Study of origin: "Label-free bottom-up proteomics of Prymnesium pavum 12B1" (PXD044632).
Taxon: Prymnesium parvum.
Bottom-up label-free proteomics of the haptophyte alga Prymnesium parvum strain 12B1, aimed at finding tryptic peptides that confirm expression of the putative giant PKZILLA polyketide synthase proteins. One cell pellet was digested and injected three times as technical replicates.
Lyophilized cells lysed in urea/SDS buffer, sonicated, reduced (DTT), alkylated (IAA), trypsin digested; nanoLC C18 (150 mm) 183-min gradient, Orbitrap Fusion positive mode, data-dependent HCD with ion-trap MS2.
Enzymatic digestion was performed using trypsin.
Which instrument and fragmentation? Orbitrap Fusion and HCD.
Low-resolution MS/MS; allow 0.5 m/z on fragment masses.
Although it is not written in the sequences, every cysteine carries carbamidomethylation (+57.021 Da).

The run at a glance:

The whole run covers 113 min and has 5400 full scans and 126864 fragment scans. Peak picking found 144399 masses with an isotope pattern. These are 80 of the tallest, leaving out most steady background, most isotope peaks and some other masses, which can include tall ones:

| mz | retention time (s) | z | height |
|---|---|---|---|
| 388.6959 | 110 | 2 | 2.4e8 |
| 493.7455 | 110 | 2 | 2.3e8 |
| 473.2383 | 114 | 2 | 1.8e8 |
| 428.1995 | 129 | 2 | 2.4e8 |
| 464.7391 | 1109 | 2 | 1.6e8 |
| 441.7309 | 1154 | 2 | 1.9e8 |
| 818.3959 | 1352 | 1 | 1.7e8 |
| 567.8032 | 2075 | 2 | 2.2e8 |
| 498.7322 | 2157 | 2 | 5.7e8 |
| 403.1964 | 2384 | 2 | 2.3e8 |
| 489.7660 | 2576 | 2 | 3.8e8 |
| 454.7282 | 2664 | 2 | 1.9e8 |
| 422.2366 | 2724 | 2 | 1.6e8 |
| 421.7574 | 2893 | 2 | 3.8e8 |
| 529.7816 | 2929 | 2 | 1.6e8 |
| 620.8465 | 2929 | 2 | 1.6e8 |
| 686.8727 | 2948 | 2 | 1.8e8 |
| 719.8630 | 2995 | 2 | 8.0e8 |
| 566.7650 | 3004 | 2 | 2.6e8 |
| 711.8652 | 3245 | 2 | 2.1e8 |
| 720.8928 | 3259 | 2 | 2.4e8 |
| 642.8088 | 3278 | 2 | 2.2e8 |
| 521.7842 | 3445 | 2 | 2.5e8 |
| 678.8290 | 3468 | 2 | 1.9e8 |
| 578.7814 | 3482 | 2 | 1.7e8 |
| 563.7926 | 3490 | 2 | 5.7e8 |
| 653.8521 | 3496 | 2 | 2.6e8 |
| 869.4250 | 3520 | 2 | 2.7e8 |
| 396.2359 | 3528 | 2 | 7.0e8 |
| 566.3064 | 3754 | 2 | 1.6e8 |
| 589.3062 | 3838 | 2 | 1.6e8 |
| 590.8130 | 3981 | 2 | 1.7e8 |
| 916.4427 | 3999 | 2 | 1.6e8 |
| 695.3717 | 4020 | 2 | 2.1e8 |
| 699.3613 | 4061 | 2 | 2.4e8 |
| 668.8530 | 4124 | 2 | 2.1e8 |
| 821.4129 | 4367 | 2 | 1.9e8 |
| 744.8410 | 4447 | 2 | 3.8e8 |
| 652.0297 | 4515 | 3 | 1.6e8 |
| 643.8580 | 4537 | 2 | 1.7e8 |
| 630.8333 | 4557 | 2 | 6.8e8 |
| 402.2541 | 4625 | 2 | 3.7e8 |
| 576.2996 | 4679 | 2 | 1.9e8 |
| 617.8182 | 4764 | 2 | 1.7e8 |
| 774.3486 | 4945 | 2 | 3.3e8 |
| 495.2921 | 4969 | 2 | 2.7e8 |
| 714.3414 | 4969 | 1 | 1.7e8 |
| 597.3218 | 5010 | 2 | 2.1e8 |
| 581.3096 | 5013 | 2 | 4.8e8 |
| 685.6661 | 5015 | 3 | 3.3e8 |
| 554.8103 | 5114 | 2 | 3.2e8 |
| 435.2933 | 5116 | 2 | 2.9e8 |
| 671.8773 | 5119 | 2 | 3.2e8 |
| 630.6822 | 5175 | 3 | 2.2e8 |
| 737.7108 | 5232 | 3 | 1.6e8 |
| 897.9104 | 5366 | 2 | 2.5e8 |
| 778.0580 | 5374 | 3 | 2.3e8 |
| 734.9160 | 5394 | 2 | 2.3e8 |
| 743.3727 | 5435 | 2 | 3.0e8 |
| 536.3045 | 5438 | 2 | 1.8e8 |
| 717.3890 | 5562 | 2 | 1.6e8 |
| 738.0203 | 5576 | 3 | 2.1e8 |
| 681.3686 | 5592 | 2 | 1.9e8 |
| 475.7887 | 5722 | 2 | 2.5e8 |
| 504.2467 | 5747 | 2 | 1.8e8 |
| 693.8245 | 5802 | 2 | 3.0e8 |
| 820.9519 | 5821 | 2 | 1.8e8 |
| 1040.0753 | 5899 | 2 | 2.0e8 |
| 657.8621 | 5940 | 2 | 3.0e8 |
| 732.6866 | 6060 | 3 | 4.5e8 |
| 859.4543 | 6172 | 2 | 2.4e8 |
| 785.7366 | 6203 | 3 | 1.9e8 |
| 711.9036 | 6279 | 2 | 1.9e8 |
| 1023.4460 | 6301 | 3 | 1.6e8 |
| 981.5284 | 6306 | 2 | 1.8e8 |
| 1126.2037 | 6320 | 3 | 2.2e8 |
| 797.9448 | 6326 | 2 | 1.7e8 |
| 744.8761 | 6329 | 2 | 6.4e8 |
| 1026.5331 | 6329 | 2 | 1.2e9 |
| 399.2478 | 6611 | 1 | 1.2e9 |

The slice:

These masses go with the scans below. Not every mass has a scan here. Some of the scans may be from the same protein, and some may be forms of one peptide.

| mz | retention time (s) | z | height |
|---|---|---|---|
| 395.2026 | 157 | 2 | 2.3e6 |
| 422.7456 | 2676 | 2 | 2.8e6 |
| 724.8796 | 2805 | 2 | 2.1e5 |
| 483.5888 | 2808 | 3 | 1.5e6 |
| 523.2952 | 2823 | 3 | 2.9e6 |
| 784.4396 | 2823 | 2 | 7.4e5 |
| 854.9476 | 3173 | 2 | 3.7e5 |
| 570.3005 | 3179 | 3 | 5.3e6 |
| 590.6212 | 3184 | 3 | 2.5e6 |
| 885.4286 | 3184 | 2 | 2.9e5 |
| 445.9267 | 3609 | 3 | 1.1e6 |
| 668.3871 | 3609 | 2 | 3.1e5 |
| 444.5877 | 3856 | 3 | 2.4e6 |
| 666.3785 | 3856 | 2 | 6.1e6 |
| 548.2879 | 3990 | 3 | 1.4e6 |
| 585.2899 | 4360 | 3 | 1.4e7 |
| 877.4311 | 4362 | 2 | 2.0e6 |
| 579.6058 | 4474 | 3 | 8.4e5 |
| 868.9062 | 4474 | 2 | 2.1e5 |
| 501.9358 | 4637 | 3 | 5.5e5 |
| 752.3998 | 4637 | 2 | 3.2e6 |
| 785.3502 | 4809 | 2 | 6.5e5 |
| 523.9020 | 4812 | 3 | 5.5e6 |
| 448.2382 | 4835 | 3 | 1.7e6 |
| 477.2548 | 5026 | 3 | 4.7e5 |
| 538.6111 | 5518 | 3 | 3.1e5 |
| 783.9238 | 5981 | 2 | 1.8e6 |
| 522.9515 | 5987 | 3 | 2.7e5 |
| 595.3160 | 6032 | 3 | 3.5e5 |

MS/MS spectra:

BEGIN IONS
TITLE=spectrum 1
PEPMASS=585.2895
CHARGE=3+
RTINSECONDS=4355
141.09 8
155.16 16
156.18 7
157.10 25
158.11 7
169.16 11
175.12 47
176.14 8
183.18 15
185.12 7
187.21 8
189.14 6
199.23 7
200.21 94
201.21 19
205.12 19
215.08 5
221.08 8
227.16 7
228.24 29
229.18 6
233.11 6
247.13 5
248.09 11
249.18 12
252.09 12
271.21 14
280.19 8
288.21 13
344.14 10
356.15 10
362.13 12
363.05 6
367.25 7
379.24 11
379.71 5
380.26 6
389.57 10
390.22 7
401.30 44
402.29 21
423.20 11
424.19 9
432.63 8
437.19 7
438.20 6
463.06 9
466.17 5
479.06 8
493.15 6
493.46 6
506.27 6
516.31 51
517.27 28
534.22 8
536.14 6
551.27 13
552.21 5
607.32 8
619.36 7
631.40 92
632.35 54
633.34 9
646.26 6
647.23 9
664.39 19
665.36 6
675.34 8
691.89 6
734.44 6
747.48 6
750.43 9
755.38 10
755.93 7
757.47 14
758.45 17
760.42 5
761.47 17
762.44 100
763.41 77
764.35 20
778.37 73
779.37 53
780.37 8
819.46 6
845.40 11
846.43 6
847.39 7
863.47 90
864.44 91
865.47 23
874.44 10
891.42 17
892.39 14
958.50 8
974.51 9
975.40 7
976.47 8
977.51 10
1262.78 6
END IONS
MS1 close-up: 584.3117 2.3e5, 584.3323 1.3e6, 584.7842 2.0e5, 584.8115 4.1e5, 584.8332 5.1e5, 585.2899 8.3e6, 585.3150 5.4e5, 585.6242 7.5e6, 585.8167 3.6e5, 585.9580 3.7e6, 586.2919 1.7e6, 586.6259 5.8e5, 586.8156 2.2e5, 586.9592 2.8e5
Candidates:
- NIQHNGNITMDDIIR, probability 99%
Protein: 60S ribosomal protein L12 (AB1Y20_010517, A0AB34IRQ7)
Fragment ions:
  175.12 y(1) +R
  288.21 y(2) +I
  401.30 y(3) +I
  516.31 y(4) +D
  631.40 y(5) +D
  762.44 y(6) +M
  863.47 y(7) +T
  432.63 y(7)^2+
  976.47 y(8) +I
  228.24 b(2) +NI
  356.15 b(3) +Q
  493.15 b(4) +H
  247.13 b(4)^2+
  607.32 b(5) +N
  664.39 b(6) +G
  778.37 b(7) +N
  389.57 b(7)^2+
  891.42 b(8) +I
  157.10 y(1)-18
  271.21 y(2)-17
  845.40 y(7)-18
  423.20 y(7)-18^2+
  958.50 y(8)-18
  646.26 b(6)-18
  647.23 b(6)-17
  760.42 b(7)-18
  874.44 b(8)-17
  974.51 b(9)-18
  200.21 a(2)
  665.36 b(6) M+1
  975.40 b(9)-18 M+1

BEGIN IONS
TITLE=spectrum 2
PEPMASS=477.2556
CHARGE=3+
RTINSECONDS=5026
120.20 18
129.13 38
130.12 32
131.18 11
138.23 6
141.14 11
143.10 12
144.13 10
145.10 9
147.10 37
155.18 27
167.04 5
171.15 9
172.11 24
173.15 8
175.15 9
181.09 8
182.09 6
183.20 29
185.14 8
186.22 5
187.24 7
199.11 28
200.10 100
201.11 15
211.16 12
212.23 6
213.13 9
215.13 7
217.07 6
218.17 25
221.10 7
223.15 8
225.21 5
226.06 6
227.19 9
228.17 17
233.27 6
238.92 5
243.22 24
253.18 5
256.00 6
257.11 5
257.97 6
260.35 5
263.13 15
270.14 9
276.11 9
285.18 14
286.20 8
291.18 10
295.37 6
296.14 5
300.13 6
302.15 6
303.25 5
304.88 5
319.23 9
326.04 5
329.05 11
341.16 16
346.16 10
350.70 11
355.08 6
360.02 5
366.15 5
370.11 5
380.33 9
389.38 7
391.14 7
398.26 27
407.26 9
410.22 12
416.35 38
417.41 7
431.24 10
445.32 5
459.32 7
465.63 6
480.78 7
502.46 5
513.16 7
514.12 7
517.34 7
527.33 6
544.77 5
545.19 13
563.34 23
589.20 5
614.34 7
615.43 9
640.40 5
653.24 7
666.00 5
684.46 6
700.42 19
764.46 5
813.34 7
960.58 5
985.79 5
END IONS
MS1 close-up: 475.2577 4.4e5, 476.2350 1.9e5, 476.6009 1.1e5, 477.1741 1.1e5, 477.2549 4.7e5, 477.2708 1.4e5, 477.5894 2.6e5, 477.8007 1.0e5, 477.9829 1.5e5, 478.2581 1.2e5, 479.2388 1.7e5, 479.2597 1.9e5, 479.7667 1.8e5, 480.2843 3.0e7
Candidates:
- NLNGAFLHFPTAK, probability 99%
Protein: Thymidylate synthase (AB1Y20_015531, A0AB34K397)
Fragment ions:
  147.10 y(1) +K
  218.17 y(2) +A
  319.23 y(3) +T
  416.35 y(4) +P
  563.34 y(5) +F
  700.42 y(6) +H
  350.70 y(6)^2+
  407.26 y(7)^2+ +L
  960.58 y(8) +F
  480.78 y(8)^2+
  228.17 b(2) +NL
  129.13 y(1)-18
  211.16 b(2)-17
  200.10 a(2) or y(2)-18
  398.26 y(4)-18 or y(7)-18^2+
  120.20 Imm-F
  417.41 y(4) M+1

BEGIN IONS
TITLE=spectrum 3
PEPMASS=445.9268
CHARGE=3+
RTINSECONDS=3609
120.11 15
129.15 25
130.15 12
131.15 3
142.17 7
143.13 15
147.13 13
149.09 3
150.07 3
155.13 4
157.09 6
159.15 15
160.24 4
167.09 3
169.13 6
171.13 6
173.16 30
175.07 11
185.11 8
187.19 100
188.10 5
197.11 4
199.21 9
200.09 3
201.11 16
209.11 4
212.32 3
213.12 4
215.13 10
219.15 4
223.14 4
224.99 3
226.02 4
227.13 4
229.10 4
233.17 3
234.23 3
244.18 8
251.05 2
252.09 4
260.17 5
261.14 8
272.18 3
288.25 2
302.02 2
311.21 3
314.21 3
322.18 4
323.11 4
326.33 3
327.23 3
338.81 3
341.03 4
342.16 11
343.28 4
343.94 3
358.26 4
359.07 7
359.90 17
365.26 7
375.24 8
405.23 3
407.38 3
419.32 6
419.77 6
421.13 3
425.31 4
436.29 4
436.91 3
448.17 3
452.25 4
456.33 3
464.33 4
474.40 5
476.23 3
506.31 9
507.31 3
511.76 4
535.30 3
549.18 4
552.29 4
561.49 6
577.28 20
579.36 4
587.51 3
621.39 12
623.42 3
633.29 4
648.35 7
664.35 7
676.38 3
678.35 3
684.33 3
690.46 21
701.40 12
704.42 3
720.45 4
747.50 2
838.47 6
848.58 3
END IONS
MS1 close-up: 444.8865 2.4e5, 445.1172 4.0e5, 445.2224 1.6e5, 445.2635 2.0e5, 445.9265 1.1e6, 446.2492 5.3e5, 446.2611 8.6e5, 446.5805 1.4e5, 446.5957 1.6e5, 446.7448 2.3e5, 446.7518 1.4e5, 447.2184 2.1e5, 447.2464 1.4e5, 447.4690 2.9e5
Candidates:
- TIVALHNLVNNK, probability 99%
Protein: MPN domain-containing protein (AB1Y20_014962, A0AB34JZB1)
Fragment ions:
  147.13 y(1) +K
  261.14 y(2) +N
  701.40 y(6)
  838.47 y(7) +H
  215.13 b(2) +TI
  314.21 b(3) +V
  129.15 y(1)-18
  187.19 a(2)

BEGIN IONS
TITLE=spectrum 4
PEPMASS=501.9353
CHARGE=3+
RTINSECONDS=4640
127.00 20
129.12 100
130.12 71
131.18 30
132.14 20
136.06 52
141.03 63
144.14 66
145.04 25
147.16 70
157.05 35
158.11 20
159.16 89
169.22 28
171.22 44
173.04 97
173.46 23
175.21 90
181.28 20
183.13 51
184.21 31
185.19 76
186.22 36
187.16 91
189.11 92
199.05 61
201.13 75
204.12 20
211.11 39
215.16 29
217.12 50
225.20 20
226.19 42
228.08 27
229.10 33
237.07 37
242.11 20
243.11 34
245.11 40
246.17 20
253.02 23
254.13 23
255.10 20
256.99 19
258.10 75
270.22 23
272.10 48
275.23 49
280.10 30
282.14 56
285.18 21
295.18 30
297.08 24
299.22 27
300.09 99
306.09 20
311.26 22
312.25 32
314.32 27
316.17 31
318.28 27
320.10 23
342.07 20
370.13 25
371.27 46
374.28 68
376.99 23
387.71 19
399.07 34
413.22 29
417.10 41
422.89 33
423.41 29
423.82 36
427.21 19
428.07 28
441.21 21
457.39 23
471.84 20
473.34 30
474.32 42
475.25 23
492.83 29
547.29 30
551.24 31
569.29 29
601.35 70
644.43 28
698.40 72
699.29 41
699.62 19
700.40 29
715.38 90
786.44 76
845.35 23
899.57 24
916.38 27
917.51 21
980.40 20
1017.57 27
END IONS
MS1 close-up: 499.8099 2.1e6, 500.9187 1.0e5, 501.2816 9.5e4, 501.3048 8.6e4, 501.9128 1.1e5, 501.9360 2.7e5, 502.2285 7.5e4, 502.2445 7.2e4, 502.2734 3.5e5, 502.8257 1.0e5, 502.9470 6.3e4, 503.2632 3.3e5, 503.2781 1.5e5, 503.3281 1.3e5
Candidates:
- DTTVSTLANQVVQK, probability 99%
Protein: MPN domain-containing protein (AB1Y20_014962, A0AB34JZB1)
Fragment ions:
  147.16 y(1) +K
  275.23 y(2) +Q
  374.28 y(3) +V
  473.34 y(4) +V
  601.35 y(5) +Q
  715.38 y(6) +N
  786.44 y(7) +A
  899.57 y(8) +L
  644.43 y(12)^2+
  217.12 b(2) +DT
  318.28 b(3) +T
  129.12 y(1)-18
  189.11 a(2)

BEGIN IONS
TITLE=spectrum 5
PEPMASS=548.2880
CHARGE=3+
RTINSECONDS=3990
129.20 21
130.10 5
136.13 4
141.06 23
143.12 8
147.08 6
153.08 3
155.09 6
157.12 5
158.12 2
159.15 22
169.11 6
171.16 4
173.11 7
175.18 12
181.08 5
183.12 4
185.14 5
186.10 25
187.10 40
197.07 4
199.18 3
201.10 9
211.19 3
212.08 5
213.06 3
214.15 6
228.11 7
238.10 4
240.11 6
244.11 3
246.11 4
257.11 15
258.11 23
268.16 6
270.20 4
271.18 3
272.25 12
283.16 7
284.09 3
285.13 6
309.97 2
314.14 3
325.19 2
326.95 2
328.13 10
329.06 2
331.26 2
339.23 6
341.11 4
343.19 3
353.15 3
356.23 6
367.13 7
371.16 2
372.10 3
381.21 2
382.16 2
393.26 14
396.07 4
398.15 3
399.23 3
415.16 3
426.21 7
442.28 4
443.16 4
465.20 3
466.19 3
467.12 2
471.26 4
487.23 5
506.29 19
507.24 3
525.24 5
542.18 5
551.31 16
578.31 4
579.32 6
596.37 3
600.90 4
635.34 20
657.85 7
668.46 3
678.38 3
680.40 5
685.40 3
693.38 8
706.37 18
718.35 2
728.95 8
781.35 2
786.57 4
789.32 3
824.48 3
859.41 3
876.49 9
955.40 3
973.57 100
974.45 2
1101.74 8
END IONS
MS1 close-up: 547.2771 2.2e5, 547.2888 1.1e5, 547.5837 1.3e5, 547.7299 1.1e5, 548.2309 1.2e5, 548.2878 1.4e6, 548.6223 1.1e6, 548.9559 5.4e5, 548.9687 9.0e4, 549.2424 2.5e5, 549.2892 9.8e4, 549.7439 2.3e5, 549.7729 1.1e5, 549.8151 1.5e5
Candidates:
- ADAANVKPGIAELSMR, probability 99%
Protein: Non-specific serine/threonine protein kinase (AB1Y20_014301, A0AB34IFE2)
Fragment ions:
  175.18 y(1) +R
  393.26 y(3) +SM
  506.29 y(4) +L
  635.34 y(5) +E
  706.37 y(6) +A
  876.49 y(8) +GI
  973.57 y(9) +P
  1101.74 y(10) +K
  551.31 y(10)^2+
  600.90 y(11)^2+ +V
  657.85 y(12)^2+ +N
  693.38 y(13)^2+ +A
  728.95 y(14)^2+ +A
  187.10 b(2) +AD
  258.11 b(3) +A
  824.48 b(9)
  157.12 y(1)-18
  169.11 b(2)-18
  240.11 b(3)-18
  426.21 b(5)-17
  159.15 a(2)
  507.24 y(4) M+1
  974.45 y(9) M+1

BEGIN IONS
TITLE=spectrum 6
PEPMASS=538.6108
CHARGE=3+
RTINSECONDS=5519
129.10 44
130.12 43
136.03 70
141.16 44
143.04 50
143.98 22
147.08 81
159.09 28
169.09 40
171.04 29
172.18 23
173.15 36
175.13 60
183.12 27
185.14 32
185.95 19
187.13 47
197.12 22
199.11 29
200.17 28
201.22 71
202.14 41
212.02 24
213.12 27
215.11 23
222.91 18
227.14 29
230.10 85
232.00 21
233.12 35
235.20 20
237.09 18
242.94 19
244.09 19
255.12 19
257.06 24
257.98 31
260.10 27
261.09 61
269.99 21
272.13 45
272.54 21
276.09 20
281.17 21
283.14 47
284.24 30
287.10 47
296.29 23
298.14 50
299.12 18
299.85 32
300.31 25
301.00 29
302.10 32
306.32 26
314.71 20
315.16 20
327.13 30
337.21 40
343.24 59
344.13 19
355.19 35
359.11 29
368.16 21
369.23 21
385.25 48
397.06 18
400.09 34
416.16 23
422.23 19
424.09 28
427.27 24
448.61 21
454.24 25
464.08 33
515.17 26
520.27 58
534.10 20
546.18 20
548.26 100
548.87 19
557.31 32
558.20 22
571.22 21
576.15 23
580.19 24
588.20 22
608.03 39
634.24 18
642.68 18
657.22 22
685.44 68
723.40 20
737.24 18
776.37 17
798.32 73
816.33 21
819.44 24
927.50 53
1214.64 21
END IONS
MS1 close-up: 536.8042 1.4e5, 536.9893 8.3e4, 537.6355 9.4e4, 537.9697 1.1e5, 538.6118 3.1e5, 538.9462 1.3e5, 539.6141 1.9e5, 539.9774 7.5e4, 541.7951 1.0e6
Candidates:
- DNGLSSIELHYLPR, probability 99%
Protein: Non-specific serine/threonine protein kinase (AB1Y20_014301, A0AB34IFE2)
Fragment ions:
  175.13 y(1) +R
  272.13 y(2) +P
  385.25 y(3) +L
  548.26 y(4) +Y
  685.44 y(5) +H
  343.24 y(5)^2+
  927.50 y(7) +EL
  464.08 y(7)^2+
  1214.64 y(10) +SSI
  608.03 y(10)^2+
  230.10 b(2) +DN
  287.10 b(3) +G
  400.09 b(4) +L
  816.33 b(8)
  534.10 b(10)^2+ +LH
  255.12 y(2)-17
  212.02 b(2)-18
  136.03 Imm-Y

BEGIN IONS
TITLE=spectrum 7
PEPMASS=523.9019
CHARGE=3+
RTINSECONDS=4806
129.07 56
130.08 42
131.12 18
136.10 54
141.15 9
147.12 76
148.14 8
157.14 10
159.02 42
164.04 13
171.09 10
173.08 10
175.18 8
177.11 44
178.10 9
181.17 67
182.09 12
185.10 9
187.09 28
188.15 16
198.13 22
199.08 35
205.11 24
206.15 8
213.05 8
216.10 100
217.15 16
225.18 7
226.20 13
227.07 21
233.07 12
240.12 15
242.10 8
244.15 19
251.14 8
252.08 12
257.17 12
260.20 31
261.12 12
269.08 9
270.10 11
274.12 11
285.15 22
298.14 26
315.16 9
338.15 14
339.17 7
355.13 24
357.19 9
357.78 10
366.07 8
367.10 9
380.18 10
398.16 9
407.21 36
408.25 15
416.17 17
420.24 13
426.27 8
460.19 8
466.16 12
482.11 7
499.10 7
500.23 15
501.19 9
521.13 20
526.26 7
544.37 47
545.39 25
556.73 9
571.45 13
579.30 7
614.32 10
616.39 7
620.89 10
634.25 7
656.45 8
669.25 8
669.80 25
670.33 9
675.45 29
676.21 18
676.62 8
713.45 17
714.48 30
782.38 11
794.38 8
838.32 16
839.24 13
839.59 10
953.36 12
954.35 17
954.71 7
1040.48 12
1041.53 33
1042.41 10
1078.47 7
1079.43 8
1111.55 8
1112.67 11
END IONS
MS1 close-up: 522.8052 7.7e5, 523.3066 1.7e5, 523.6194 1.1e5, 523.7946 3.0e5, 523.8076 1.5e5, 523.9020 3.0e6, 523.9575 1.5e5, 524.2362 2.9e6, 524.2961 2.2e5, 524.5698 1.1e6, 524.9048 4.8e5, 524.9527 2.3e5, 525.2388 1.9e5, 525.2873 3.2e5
Candidates:
- SQQDASDYMHFLK, probability 99%
Protein: Cyclic nucleotide-binding domain-containing protein (AB1Y20_006980, A0AB34J013)
Fragment ions:
  147.12 y(1) +K
  260.20 y(2) +L
  407.21 y(3) +F
  544.37 y(4) +H
  675.45 y(5) +M
  1040.48 y(8) +SDY
  1111.55 y(9) +A
  556.73 y(9)^2+
  216.10 b(2) +SQ
  129.07 y(1)-18
  526.26 y(4)-18
  198.13 b(2)-18
  199.08 b(2)-17
  136.10 Imm-Y

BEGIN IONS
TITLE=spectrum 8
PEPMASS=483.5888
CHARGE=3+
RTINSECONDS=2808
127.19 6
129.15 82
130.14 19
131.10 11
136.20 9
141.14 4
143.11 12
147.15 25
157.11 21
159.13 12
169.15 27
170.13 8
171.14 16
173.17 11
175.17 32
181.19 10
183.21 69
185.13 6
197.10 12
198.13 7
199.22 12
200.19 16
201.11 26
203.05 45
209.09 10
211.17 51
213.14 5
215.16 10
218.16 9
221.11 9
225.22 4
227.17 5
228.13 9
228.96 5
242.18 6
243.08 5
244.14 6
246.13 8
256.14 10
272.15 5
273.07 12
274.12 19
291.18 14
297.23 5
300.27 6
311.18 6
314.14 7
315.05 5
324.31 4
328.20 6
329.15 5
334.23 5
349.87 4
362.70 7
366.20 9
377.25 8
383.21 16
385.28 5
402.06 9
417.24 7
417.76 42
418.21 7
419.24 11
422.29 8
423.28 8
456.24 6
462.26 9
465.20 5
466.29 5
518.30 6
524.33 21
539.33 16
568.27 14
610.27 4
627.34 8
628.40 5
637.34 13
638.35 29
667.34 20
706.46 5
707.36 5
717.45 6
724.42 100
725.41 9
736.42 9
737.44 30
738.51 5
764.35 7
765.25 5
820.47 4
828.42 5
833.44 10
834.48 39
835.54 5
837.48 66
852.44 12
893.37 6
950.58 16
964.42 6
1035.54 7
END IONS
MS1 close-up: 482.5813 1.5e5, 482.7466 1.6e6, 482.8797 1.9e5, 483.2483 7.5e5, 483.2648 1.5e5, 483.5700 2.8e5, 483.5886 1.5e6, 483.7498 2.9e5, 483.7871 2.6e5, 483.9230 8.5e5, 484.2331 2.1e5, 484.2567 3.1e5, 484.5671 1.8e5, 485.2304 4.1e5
Candidates:
- SDAQPLLGGAGVHAR, probability 99%
Protein: Inositol 1,4,5-trisphosphate receptor (AB1Y20_010572, A0AB34IS99)
Fragment ions:
  175.17 y(1) +R
  383.21 y(3) +HA
  539.33 y(5) +GV
  610.27 y(6) +A
  667.34 y(7) +G
  334.23 y(7)^2+
  724.42 y(8) +G
  362.70 y(8)^2+
  837.48 y(9) +L
  419.24 y(9)^2+
  950.58 y(10) +L
  524.33 y(11)^2+ +P
  203.05 b(2) +SD
  274.12 b(3) +A
  157.11 y(1)-18
  228.13 y(2)-18
  366.20 y(3)-17
  820.47 y(9)-17
  185.13 b(2)-18
  256.14 b(3)-18

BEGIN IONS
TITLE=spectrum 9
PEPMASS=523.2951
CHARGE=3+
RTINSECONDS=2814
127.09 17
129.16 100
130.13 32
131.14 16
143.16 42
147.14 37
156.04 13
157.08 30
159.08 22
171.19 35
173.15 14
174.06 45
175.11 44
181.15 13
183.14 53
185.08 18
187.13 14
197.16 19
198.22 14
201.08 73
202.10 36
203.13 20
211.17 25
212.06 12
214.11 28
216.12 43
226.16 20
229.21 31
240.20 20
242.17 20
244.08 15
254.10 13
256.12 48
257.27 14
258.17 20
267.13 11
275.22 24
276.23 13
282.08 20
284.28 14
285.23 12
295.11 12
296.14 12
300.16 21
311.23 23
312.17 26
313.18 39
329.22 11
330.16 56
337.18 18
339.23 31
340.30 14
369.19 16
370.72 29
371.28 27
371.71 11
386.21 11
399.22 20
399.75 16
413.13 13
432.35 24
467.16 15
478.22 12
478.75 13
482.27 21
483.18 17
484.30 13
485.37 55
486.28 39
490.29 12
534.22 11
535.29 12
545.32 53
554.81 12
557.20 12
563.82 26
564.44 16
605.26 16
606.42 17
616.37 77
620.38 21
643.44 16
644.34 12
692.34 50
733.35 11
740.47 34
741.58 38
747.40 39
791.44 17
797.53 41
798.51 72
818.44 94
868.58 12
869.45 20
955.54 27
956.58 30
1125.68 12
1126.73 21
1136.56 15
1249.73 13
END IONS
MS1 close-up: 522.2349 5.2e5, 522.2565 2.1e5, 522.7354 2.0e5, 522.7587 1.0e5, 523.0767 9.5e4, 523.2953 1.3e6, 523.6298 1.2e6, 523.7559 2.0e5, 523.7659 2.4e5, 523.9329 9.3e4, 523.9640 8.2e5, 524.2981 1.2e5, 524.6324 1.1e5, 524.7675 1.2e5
Candidates:
- NSQIGLSAGPGTPIKK, probability 99%
Protein: Tr-type G domain-containing protein (AB1Y20_006894, A0AB34J1P2)
Fragment ions:
  147.14 y(1) +K
  275.22 y(2) +K
  485.37 y(4) +PI
  643.44 y(6) +GT
  740.47 y(7) +P
  797.53 y(8) +G
  399.22 y(8)^2+
  868.58 y(9) +A
  955.54 y(10) +S
  478.22 y(10)^2+
  1125.68 y(12) +GL
  563.82 y(12)^2+
  330.16 b(3) +NSQ
  386.21 b(8)^2+
  129.16 y(1)-18
  258.17 y(2)-17
  185.08 b(2)-17
  312.17 b(3)-18
  482.27 b(5)-18
  174.06 a(2)

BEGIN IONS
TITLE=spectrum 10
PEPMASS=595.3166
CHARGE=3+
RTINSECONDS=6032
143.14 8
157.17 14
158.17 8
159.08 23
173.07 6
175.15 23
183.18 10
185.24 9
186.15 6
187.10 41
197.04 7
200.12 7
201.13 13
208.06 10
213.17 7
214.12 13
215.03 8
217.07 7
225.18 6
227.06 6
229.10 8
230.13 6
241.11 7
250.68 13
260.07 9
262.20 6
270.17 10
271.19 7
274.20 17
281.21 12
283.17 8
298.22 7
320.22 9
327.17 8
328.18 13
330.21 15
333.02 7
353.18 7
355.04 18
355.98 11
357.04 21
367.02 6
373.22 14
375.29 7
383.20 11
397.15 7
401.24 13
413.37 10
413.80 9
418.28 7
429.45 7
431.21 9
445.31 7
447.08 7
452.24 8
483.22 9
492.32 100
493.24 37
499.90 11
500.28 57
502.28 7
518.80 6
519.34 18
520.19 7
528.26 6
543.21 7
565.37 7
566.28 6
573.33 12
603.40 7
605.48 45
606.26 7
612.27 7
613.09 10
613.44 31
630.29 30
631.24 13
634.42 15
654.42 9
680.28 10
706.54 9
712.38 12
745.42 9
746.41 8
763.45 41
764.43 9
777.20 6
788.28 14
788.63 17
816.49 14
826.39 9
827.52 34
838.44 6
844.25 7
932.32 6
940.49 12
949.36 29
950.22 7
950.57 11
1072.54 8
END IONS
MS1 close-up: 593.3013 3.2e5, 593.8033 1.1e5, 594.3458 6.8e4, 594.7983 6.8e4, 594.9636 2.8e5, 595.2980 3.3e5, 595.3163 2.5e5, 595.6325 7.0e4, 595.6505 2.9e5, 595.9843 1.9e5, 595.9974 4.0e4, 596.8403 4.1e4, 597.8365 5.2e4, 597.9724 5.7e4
Candidates:
- QLEDSVATIDVLPEVR, probability 99%
Protein: FMN hydroxy acid dehydrogenase domain-containing protein (AB1Y20_012453, A0AB34ILC0)
Fragment ions:
  175.15 y(1) +R
  274.20 y(2) +V
  500.28 y(4) +PE
  250.68 y(4)^2+
  613.44 y(5) +L
  712.38 y(6) +V
  827.52 y(7) +D
  573.33 b(5)
  1072.54 b(10)
  157.17 y(1)-18
  225.18 b(2)-17
  353.18 b(3)-18
  654.42 b(6)-18
  826.39 b(8)-18
  413.80 b(8)-18^2+
  214.12 a(2)
  940.49 y(8) or b(9)-17

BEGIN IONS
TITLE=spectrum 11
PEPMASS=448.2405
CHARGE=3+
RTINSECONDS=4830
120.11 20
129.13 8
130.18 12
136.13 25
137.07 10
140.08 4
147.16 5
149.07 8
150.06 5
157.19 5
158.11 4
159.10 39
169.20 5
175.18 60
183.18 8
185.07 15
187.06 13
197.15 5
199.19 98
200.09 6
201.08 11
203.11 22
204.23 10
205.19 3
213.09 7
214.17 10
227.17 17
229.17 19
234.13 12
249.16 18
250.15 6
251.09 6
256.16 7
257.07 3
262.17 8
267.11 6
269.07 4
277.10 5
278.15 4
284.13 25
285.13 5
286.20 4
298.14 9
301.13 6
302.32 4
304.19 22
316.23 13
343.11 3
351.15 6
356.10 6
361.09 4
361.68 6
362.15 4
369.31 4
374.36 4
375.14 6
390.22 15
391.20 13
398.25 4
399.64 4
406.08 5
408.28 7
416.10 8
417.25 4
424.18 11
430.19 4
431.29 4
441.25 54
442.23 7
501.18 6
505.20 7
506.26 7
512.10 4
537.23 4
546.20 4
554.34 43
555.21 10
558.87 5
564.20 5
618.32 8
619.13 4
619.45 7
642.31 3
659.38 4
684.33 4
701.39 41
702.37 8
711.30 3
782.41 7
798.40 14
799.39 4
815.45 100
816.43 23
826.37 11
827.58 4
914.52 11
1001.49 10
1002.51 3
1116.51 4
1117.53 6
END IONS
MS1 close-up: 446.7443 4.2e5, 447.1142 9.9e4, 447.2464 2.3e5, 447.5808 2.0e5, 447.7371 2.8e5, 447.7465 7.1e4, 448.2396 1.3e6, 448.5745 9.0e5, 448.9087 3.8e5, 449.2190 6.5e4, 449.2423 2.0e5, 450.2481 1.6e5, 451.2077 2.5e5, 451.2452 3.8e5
Candidates:
- LLDSVNFLHER, probability 99%
Protein: cGMP-dependent protein kinase (AB1Y20_008845, A0AB34IRN6)
Fragment ions:
  175.18 y(1) +R
  304.19 y(2) +E
  441.25 y(3) +H
  554.34 y(4) +L
  701.39 y(5) +F
  815.45 y(6) +N
  408.28 y(6)^2+
  914.52 y(7) +V
  1001.49 y(8) +S
  1116.51 y(9) +D
  558.87 y(9)^2+
  227.17 b(2) +LL
  642.31 b(6)
  424.18 y(3)-17
  798.40 y(6)-17
  199.19 a(2)
  120.11 Imm-F
  442.23 y(3) M+1
  555.21 y(4) M+1
  702.37 y(5) M+1
  799.39 y(6)-17 M+1
  816.43 y(6) M+1
  1002.51 y(8) M+1

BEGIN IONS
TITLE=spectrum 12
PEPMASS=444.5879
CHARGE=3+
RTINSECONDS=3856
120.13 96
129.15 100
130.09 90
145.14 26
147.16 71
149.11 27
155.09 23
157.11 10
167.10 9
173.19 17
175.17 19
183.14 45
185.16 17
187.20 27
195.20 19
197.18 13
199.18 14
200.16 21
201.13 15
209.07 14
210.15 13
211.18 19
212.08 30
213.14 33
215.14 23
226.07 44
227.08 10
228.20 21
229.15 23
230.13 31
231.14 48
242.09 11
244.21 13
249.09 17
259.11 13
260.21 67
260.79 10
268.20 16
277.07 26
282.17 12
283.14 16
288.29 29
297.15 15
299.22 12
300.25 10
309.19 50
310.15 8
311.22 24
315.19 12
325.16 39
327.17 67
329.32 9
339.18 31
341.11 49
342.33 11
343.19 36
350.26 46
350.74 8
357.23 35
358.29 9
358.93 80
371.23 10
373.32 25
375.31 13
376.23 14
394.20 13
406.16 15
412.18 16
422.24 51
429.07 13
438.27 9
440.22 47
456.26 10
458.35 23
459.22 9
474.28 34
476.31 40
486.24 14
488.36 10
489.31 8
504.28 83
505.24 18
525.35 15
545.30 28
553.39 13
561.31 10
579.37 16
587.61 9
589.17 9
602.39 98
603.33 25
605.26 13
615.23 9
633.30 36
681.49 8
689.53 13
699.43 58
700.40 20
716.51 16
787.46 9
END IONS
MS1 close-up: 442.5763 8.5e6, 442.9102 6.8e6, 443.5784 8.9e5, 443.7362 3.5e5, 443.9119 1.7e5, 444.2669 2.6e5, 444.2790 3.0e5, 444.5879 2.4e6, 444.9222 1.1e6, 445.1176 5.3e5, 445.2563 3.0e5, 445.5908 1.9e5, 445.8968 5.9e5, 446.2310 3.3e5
Candidates:
- KVEFEPGATIIK, probability 99%
Protein: Cyclic nucleotide-binding domain-containing protein (AB1Y20_006980, A0AB34J013)
Fragment ions:
  147.16 y(1) +K
  260.21 y(2) +I
  373.32 y(3) +I
  474.28 y(4) +T
  545.30 y(5) +A
  699.43 y(7) +PG
  350.26 y(7)^2+
  488.36 y(9)^2+ +FE
  228.20 b(2) +KV
  357.23 b(3) +E
  504.28 b(4) +F
  633.30 b(5) +E
  787.46 b(7) +PG
  394.20 b(7)^2+
  129.15 y(1)-18
  211.18 b(2)-17
  339.18 b(3)-18
  486.24 b(4)-18
  200.16 a(2)
  602.39 y(6) or y(11)^2+
  120.13 Imm-F
  358.29 b(3) M+1
  505.24 b(4) M+1
  700.40 y(7) M+1

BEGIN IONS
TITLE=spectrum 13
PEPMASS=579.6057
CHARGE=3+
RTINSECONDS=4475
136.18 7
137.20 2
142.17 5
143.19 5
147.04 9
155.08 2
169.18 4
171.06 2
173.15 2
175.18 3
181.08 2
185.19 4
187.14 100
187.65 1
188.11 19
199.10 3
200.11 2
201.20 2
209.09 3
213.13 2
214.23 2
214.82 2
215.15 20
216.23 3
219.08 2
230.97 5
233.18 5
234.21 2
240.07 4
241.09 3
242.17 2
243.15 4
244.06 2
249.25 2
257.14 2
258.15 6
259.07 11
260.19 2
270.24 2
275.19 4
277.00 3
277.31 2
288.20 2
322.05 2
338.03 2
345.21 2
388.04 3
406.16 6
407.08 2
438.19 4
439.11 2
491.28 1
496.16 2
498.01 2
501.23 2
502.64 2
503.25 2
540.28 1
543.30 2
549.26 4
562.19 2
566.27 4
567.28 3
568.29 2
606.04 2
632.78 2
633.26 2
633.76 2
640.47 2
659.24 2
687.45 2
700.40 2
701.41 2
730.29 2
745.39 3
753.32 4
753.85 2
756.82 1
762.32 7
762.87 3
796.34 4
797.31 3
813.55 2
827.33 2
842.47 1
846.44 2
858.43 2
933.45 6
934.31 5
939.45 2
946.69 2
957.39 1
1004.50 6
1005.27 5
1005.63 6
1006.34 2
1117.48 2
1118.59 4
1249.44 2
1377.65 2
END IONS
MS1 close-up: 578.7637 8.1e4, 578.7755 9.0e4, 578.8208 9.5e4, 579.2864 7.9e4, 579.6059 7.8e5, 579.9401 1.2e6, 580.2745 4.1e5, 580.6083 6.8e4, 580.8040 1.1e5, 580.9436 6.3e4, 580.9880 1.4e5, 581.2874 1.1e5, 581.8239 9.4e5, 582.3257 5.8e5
Candidates:
- TLEEFIAHDDQYQK, probability 99%
Protein: Inositol 1,4,5-trisphosphate receptor (AB1Y20_010572, A0AB34IS99)
Fragment ions:
  147.04 y(1) +K
  275.19 y(2) +Q
  438.19 y(3) +Y
  566.27 y(4) +Q
  796.34 y(6) +DD
  933.45 y(7) +H
  1004.50 y(8) +A
  1117.48 y(9) +I
  215.15 b(2) +TL
  258.15 y(2)-17
  549.26 y(4)-17
  187.14 a(2)
  136.18 Imm-Y
  934.31 y(7) M+1

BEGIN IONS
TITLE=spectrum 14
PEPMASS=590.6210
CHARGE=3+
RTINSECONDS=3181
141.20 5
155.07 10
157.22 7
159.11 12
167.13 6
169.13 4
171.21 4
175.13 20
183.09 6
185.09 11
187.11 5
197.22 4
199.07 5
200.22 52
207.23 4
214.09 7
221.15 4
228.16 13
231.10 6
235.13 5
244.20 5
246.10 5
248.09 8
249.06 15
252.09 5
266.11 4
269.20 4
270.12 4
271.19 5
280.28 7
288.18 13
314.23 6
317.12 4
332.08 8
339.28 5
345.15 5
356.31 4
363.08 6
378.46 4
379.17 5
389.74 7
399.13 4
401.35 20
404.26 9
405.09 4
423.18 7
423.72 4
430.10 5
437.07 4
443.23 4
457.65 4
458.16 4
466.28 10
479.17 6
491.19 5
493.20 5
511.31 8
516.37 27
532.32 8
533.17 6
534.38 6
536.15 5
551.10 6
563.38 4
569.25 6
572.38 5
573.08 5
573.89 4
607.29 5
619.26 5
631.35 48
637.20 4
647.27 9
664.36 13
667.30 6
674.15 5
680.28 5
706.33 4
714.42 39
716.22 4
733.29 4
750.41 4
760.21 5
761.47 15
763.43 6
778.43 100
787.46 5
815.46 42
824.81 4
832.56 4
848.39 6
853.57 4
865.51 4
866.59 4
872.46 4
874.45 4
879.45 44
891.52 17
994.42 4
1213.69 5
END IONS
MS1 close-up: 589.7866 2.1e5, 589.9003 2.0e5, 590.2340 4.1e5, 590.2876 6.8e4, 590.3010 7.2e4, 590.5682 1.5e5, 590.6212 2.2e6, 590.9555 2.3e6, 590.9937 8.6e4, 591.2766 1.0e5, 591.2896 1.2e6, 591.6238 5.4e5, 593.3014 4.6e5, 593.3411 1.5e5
Relative to scan 1, the neutral mass is about 15.99 Da heavier. Recurring here: scan 1's b(5), b(6), b(8), y(1), y(2), y(3), y(4) and y(5). Shifted by that mass: scan 1's y(7) to 879.45.
Candidates:
- NIQHNGNITM(+15.99)DDIIR, probability 99%
Protein: 60S ribosomal protein L12 (AB1Y20_010517, A0AB34IRQ7)
Fragment ions:
  175.13 y(1) +R
  288.18 y(2) +I
  401.35 y(3) +I
  516.37 y(4) +D
  631.35 y(5) +D
  879.45 y(7) +TM(+15.99)
  228.16 b(2) +NI
  356.31 b(3) +Q
  493.20 b(4) +H
  607.29 b(5) +N
  664.36 b(6) +G
  891.52 b(8) +NI
  271.19 y(2)-17
  647.27 b(6)-17
  200.22 a(2)
  761.47 y(6)-17 or b(7)-17
  778.43 y(6) or b(7)

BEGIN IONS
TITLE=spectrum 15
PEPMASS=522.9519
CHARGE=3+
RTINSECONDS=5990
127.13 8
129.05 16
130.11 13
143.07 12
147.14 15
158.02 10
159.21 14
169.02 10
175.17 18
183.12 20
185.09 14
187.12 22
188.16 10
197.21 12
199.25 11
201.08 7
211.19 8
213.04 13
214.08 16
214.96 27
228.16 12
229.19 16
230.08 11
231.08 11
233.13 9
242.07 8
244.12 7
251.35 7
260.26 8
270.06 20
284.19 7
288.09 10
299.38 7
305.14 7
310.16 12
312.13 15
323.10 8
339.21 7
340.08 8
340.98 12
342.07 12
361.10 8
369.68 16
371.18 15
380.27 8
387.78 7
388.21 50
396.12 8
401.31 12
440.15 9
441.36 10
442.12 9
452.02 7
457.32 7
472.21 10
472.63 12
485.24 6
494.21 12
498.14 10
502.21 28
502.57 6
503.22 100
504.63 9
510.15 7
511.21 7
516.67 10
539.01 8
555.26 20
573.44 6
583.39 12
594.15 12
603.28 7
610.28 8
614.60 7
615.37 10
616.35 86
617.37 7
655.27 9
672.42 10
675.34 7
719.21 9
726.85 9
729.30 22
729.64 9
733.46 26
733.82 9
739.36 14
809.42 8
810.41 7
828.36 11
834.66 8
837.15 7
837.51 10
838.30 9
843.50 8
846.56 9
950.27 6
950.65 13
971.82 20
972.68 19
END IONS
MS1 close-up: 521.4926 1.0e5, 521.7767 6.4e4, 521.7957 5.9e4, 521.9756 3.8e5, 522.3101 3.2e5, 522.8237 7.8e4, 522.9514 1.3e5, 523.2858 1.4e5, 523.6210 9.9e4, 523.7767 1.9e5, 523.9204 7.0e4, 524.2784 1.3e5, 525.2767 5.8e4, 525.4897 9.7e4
Candidates:
- AAVGPDVEVILDGGVR, probability 99%
Protein: FMN hydroxy acid dehydrogenase domain-containing protein (AB1Y20_012453, A0AB34ILC0)
Fragment ions:
  175.17 y(1) +R
  388.21 y(4) +GGV
  503.22 y(5) +D
  616.35 y(6) +L
  143.07 b(2) +AA
  242.07 b(3) +V
  396.12 b(5) +GP
  610.28 b(7) +DV
  739.36 b(8) +E
  371.18 y(4)-17
  485.24 y(5)-18
  617.37 y(6) M+1

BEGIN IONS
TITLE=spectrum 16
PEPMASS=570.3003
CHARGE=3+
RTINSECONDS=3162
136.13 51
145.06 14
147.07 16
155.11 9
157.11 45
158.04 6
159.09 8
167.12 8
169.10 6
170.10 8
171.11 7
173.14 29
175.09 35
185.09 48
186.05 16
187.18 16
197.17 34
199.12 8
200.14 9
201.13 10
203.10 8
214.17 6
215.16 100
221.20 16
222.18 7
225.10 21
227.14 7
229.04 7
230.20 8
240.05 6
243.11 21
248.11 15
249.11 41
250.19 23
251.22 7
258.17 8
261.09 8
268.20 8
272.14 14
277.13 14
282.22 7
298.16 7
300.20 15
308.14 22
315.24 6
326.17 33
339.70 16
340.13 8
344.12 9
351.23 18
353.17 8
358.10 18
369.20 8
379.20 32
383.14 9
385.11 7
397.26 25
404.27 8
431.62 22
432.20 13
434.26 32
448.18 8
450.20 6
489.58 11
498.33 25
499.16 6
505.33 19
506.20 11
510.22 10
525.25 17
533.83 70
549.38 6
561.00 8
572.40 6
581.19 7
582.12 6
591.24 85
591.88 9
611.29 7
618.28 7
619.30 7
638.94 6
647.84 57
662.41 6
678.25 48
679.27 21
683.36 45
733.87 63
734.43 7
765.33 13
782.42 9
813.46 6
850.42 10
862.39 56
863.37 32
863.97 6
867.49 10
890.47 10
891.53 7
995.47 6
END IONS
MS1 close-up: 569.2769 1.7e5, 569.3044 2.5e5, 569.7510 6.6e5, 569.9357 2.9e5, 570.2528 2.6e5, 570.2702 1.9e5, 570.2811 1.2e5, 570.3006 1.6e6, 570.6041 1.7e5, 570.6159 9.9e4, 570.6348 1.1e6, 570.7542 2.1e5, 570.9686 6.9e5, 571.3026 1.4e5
Candidates:
- ELTALDAQGPSTPRPR, probability 99%
Protein: Ribosome biogenesis protein NOP53 (AB1Y20_013265, A0AB34IL11)
Fragment ions:
  175.09 y(1) +R
  272.14 y(2) +P
  525.25 y(4) +PR
  867.49 y(8)
  434.26 y(8)^2+
  995.47 y(9) +Q
  498.33 y(9)^2+
  533.83 y(10)^2+ +A
  591.24 y(11)^2+ +D
  647.84 y(12)^2+ +L
  683.36 y(13)^2+ +A
  733.87 y(14)^2+ +T
  243.11 b(2) +EL
  344.12 b(3) +T
  157.11 y(1)-18
  225.10 b(2)-18
  326.17 b(3)-18
  397.26 b(4)-18
  510.22 b(5)-18
  215.16 a(2)

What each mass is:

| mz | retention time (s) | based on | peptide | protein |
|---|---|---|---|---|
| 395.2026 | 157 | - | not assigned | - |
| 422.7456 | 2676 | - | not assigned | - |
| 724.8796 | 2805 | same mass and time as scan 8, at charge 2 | SDAQPLLGGAGVHAR | Inositol 1,4,5-trisphosphate receptor (A0AB34IS99) |
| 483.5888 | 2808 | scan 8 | SDAQPLLGGAGVHAR | Inositol 1,4,5-trisphosphate receptor (A0AB34IS99) |
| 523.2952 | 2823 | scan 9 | NSQIGLSAGPGTPIKK | Tr-type G domain-containing protein (A0AB34J1P2) |
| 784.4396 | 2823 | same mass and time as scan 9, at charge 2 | NSQIGLSAGPGTPIKK | Tr-type G domain-containing protein (A0AB34J1P2) |
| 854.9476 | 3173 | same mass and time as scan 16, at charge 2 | ELTALDAQGPSTPRPR | Ribosome biogenesis protein NOP53 (A0AB34IL11) |
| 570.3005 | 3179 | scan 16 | ELTALDAQGPSTPRPR | Ribosome biogenesis protein NOP53 (A0AB34IL11) |
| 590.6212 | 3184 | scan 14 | NIQHNGNITM(+15.99)DDIIR | 60S ribosomal protein L12 (A0AB34IRQ7) |
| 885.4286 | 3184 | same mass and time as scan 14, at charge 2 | NIQHNGNITM(+15.99)DDIIR | 60S ribosomal protein L12 (A0AB34IRQ7) |
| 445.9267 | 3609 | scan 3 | TIVALHNLVNNK | MPN domain-containing protein (A0AB34JZB1) |
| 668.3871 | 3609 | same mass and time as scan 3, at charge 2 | TIVALHNLVNNK | MPN domain-containing protein (A0AB34JZB1) |
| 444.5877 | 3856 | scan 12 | KVEFEPGATIIK | Cyclic nucleotide-binding domain-containing protein (A0AB34J013) |
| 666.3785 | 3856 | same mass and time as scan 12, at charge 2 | KVEFEPGATIIK | Cyclic nucleotide-binding domain-containing protein (A0AB34J013) |
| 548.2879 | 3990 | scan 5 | ADAANVKPGIAELSMR | Non-specific serine/threonine protein kinase (A0AB34IFE2) |
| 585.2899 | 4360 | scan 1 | NIQHNGNITMDDIIR | 60S ribosomal protein L12 (A0AB34IRQ7) |
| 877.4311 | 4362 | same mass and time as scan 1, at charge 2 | NIQHNGNITMDDIIR | 60S ribosomal protein L12 (A0AB34IRQ7) |
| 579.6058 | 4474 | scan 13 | TLEEFIAHDDQYQK | Inositol 1,4,5-trisphosphate receptor (A0AB34IS99) |
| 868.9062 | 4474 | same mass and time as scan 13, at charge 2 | TLEEFIAHDDQYQK | Inositol 1,4,5-trisphosphate receptor (A0AB34IS99) |
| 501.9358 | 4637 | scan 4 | DTTVSTLANQVVQK | MPN domain-containing protein (A0AB34JZB1) |
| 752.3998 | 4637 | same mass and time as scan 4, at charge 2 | DTTVSTLANQVVQK | MPN domain-containing protein (A0AB34JZB1) |
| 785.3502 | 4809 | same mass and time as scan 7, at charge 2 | SQQDASDYMHFLK | Cyclic nucleotide-binding domain-containing protein (A0AB34J013) |
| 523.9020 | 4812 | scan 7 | SQQDASDYMHFLK | Cyclic nucleotide-binding domain-containing protein (A0AB34J013) |
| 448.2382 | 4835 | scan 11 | LLDSVNFLHER | cGMP-dependent protein kinase (A0AB34IRN6) |
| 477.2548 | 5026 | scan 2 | NLNGAFLHFPTAK | Thymidylate synthase (A0AB34K397) |
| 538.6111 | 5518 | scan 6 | DNGLSSIELHYLPR | Non-specific serine/threonine protein kinase (A0AB34IFE2) |
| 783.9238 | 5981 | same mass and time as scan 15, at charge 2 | AAVGPDVEVILDGGVR | FMN hydroxy acid dehydrogenase domain-containing protein (A0AB34ILC0) |
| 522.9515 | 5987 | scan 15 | AAVGPDVEVILDGGVR | FMN hydroxy acid dehydrogenase domain-containing protein (A0AB34ILC0) |
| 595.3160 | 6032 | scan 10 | QLEDSVATIDVLPEVR | FMN hydroxy acid dehydrogenase domain-containing protein (A0AB34ILC0) |

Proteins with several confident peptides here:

- Scans 3 and 4: 2 peptides of MPN domain-containing protein (AB1Y20_014962, A0AB34JZB1). These scans cover residues 218-231 and 305-316 of its 357 residues.
- Scans 5 and 6: 2 peptides of Non-specific serine/threonine protein kinase (AB1Y20_014301, A0AB34IFE2). These scans cover residues 217-230 and 612-627 of its 2088 residues.
- Scans 7 and 12: 2 peptides of Cyclic nucleotide-binding domain-containing protein (AB1Y20_006980, A0AB34J013). These scans cover residues 130-141 and 217-229 of its 348 residues.
- Scans 8 and 13: 2 peptides of Inositol 1,4,5-trisphosphate receptor (AB1Y20_010572, A0AB34IS99). These scans cover residues 824-837 and 982-996 of its 2751 residues.
- Scans 10 and 15: 2 peptides of FMN hydroxy acid dehydrogenase domain-containing protein (AB1Y20_012453, A0AB34ILC0). These scans cover residues 410-441 of its 538 residues.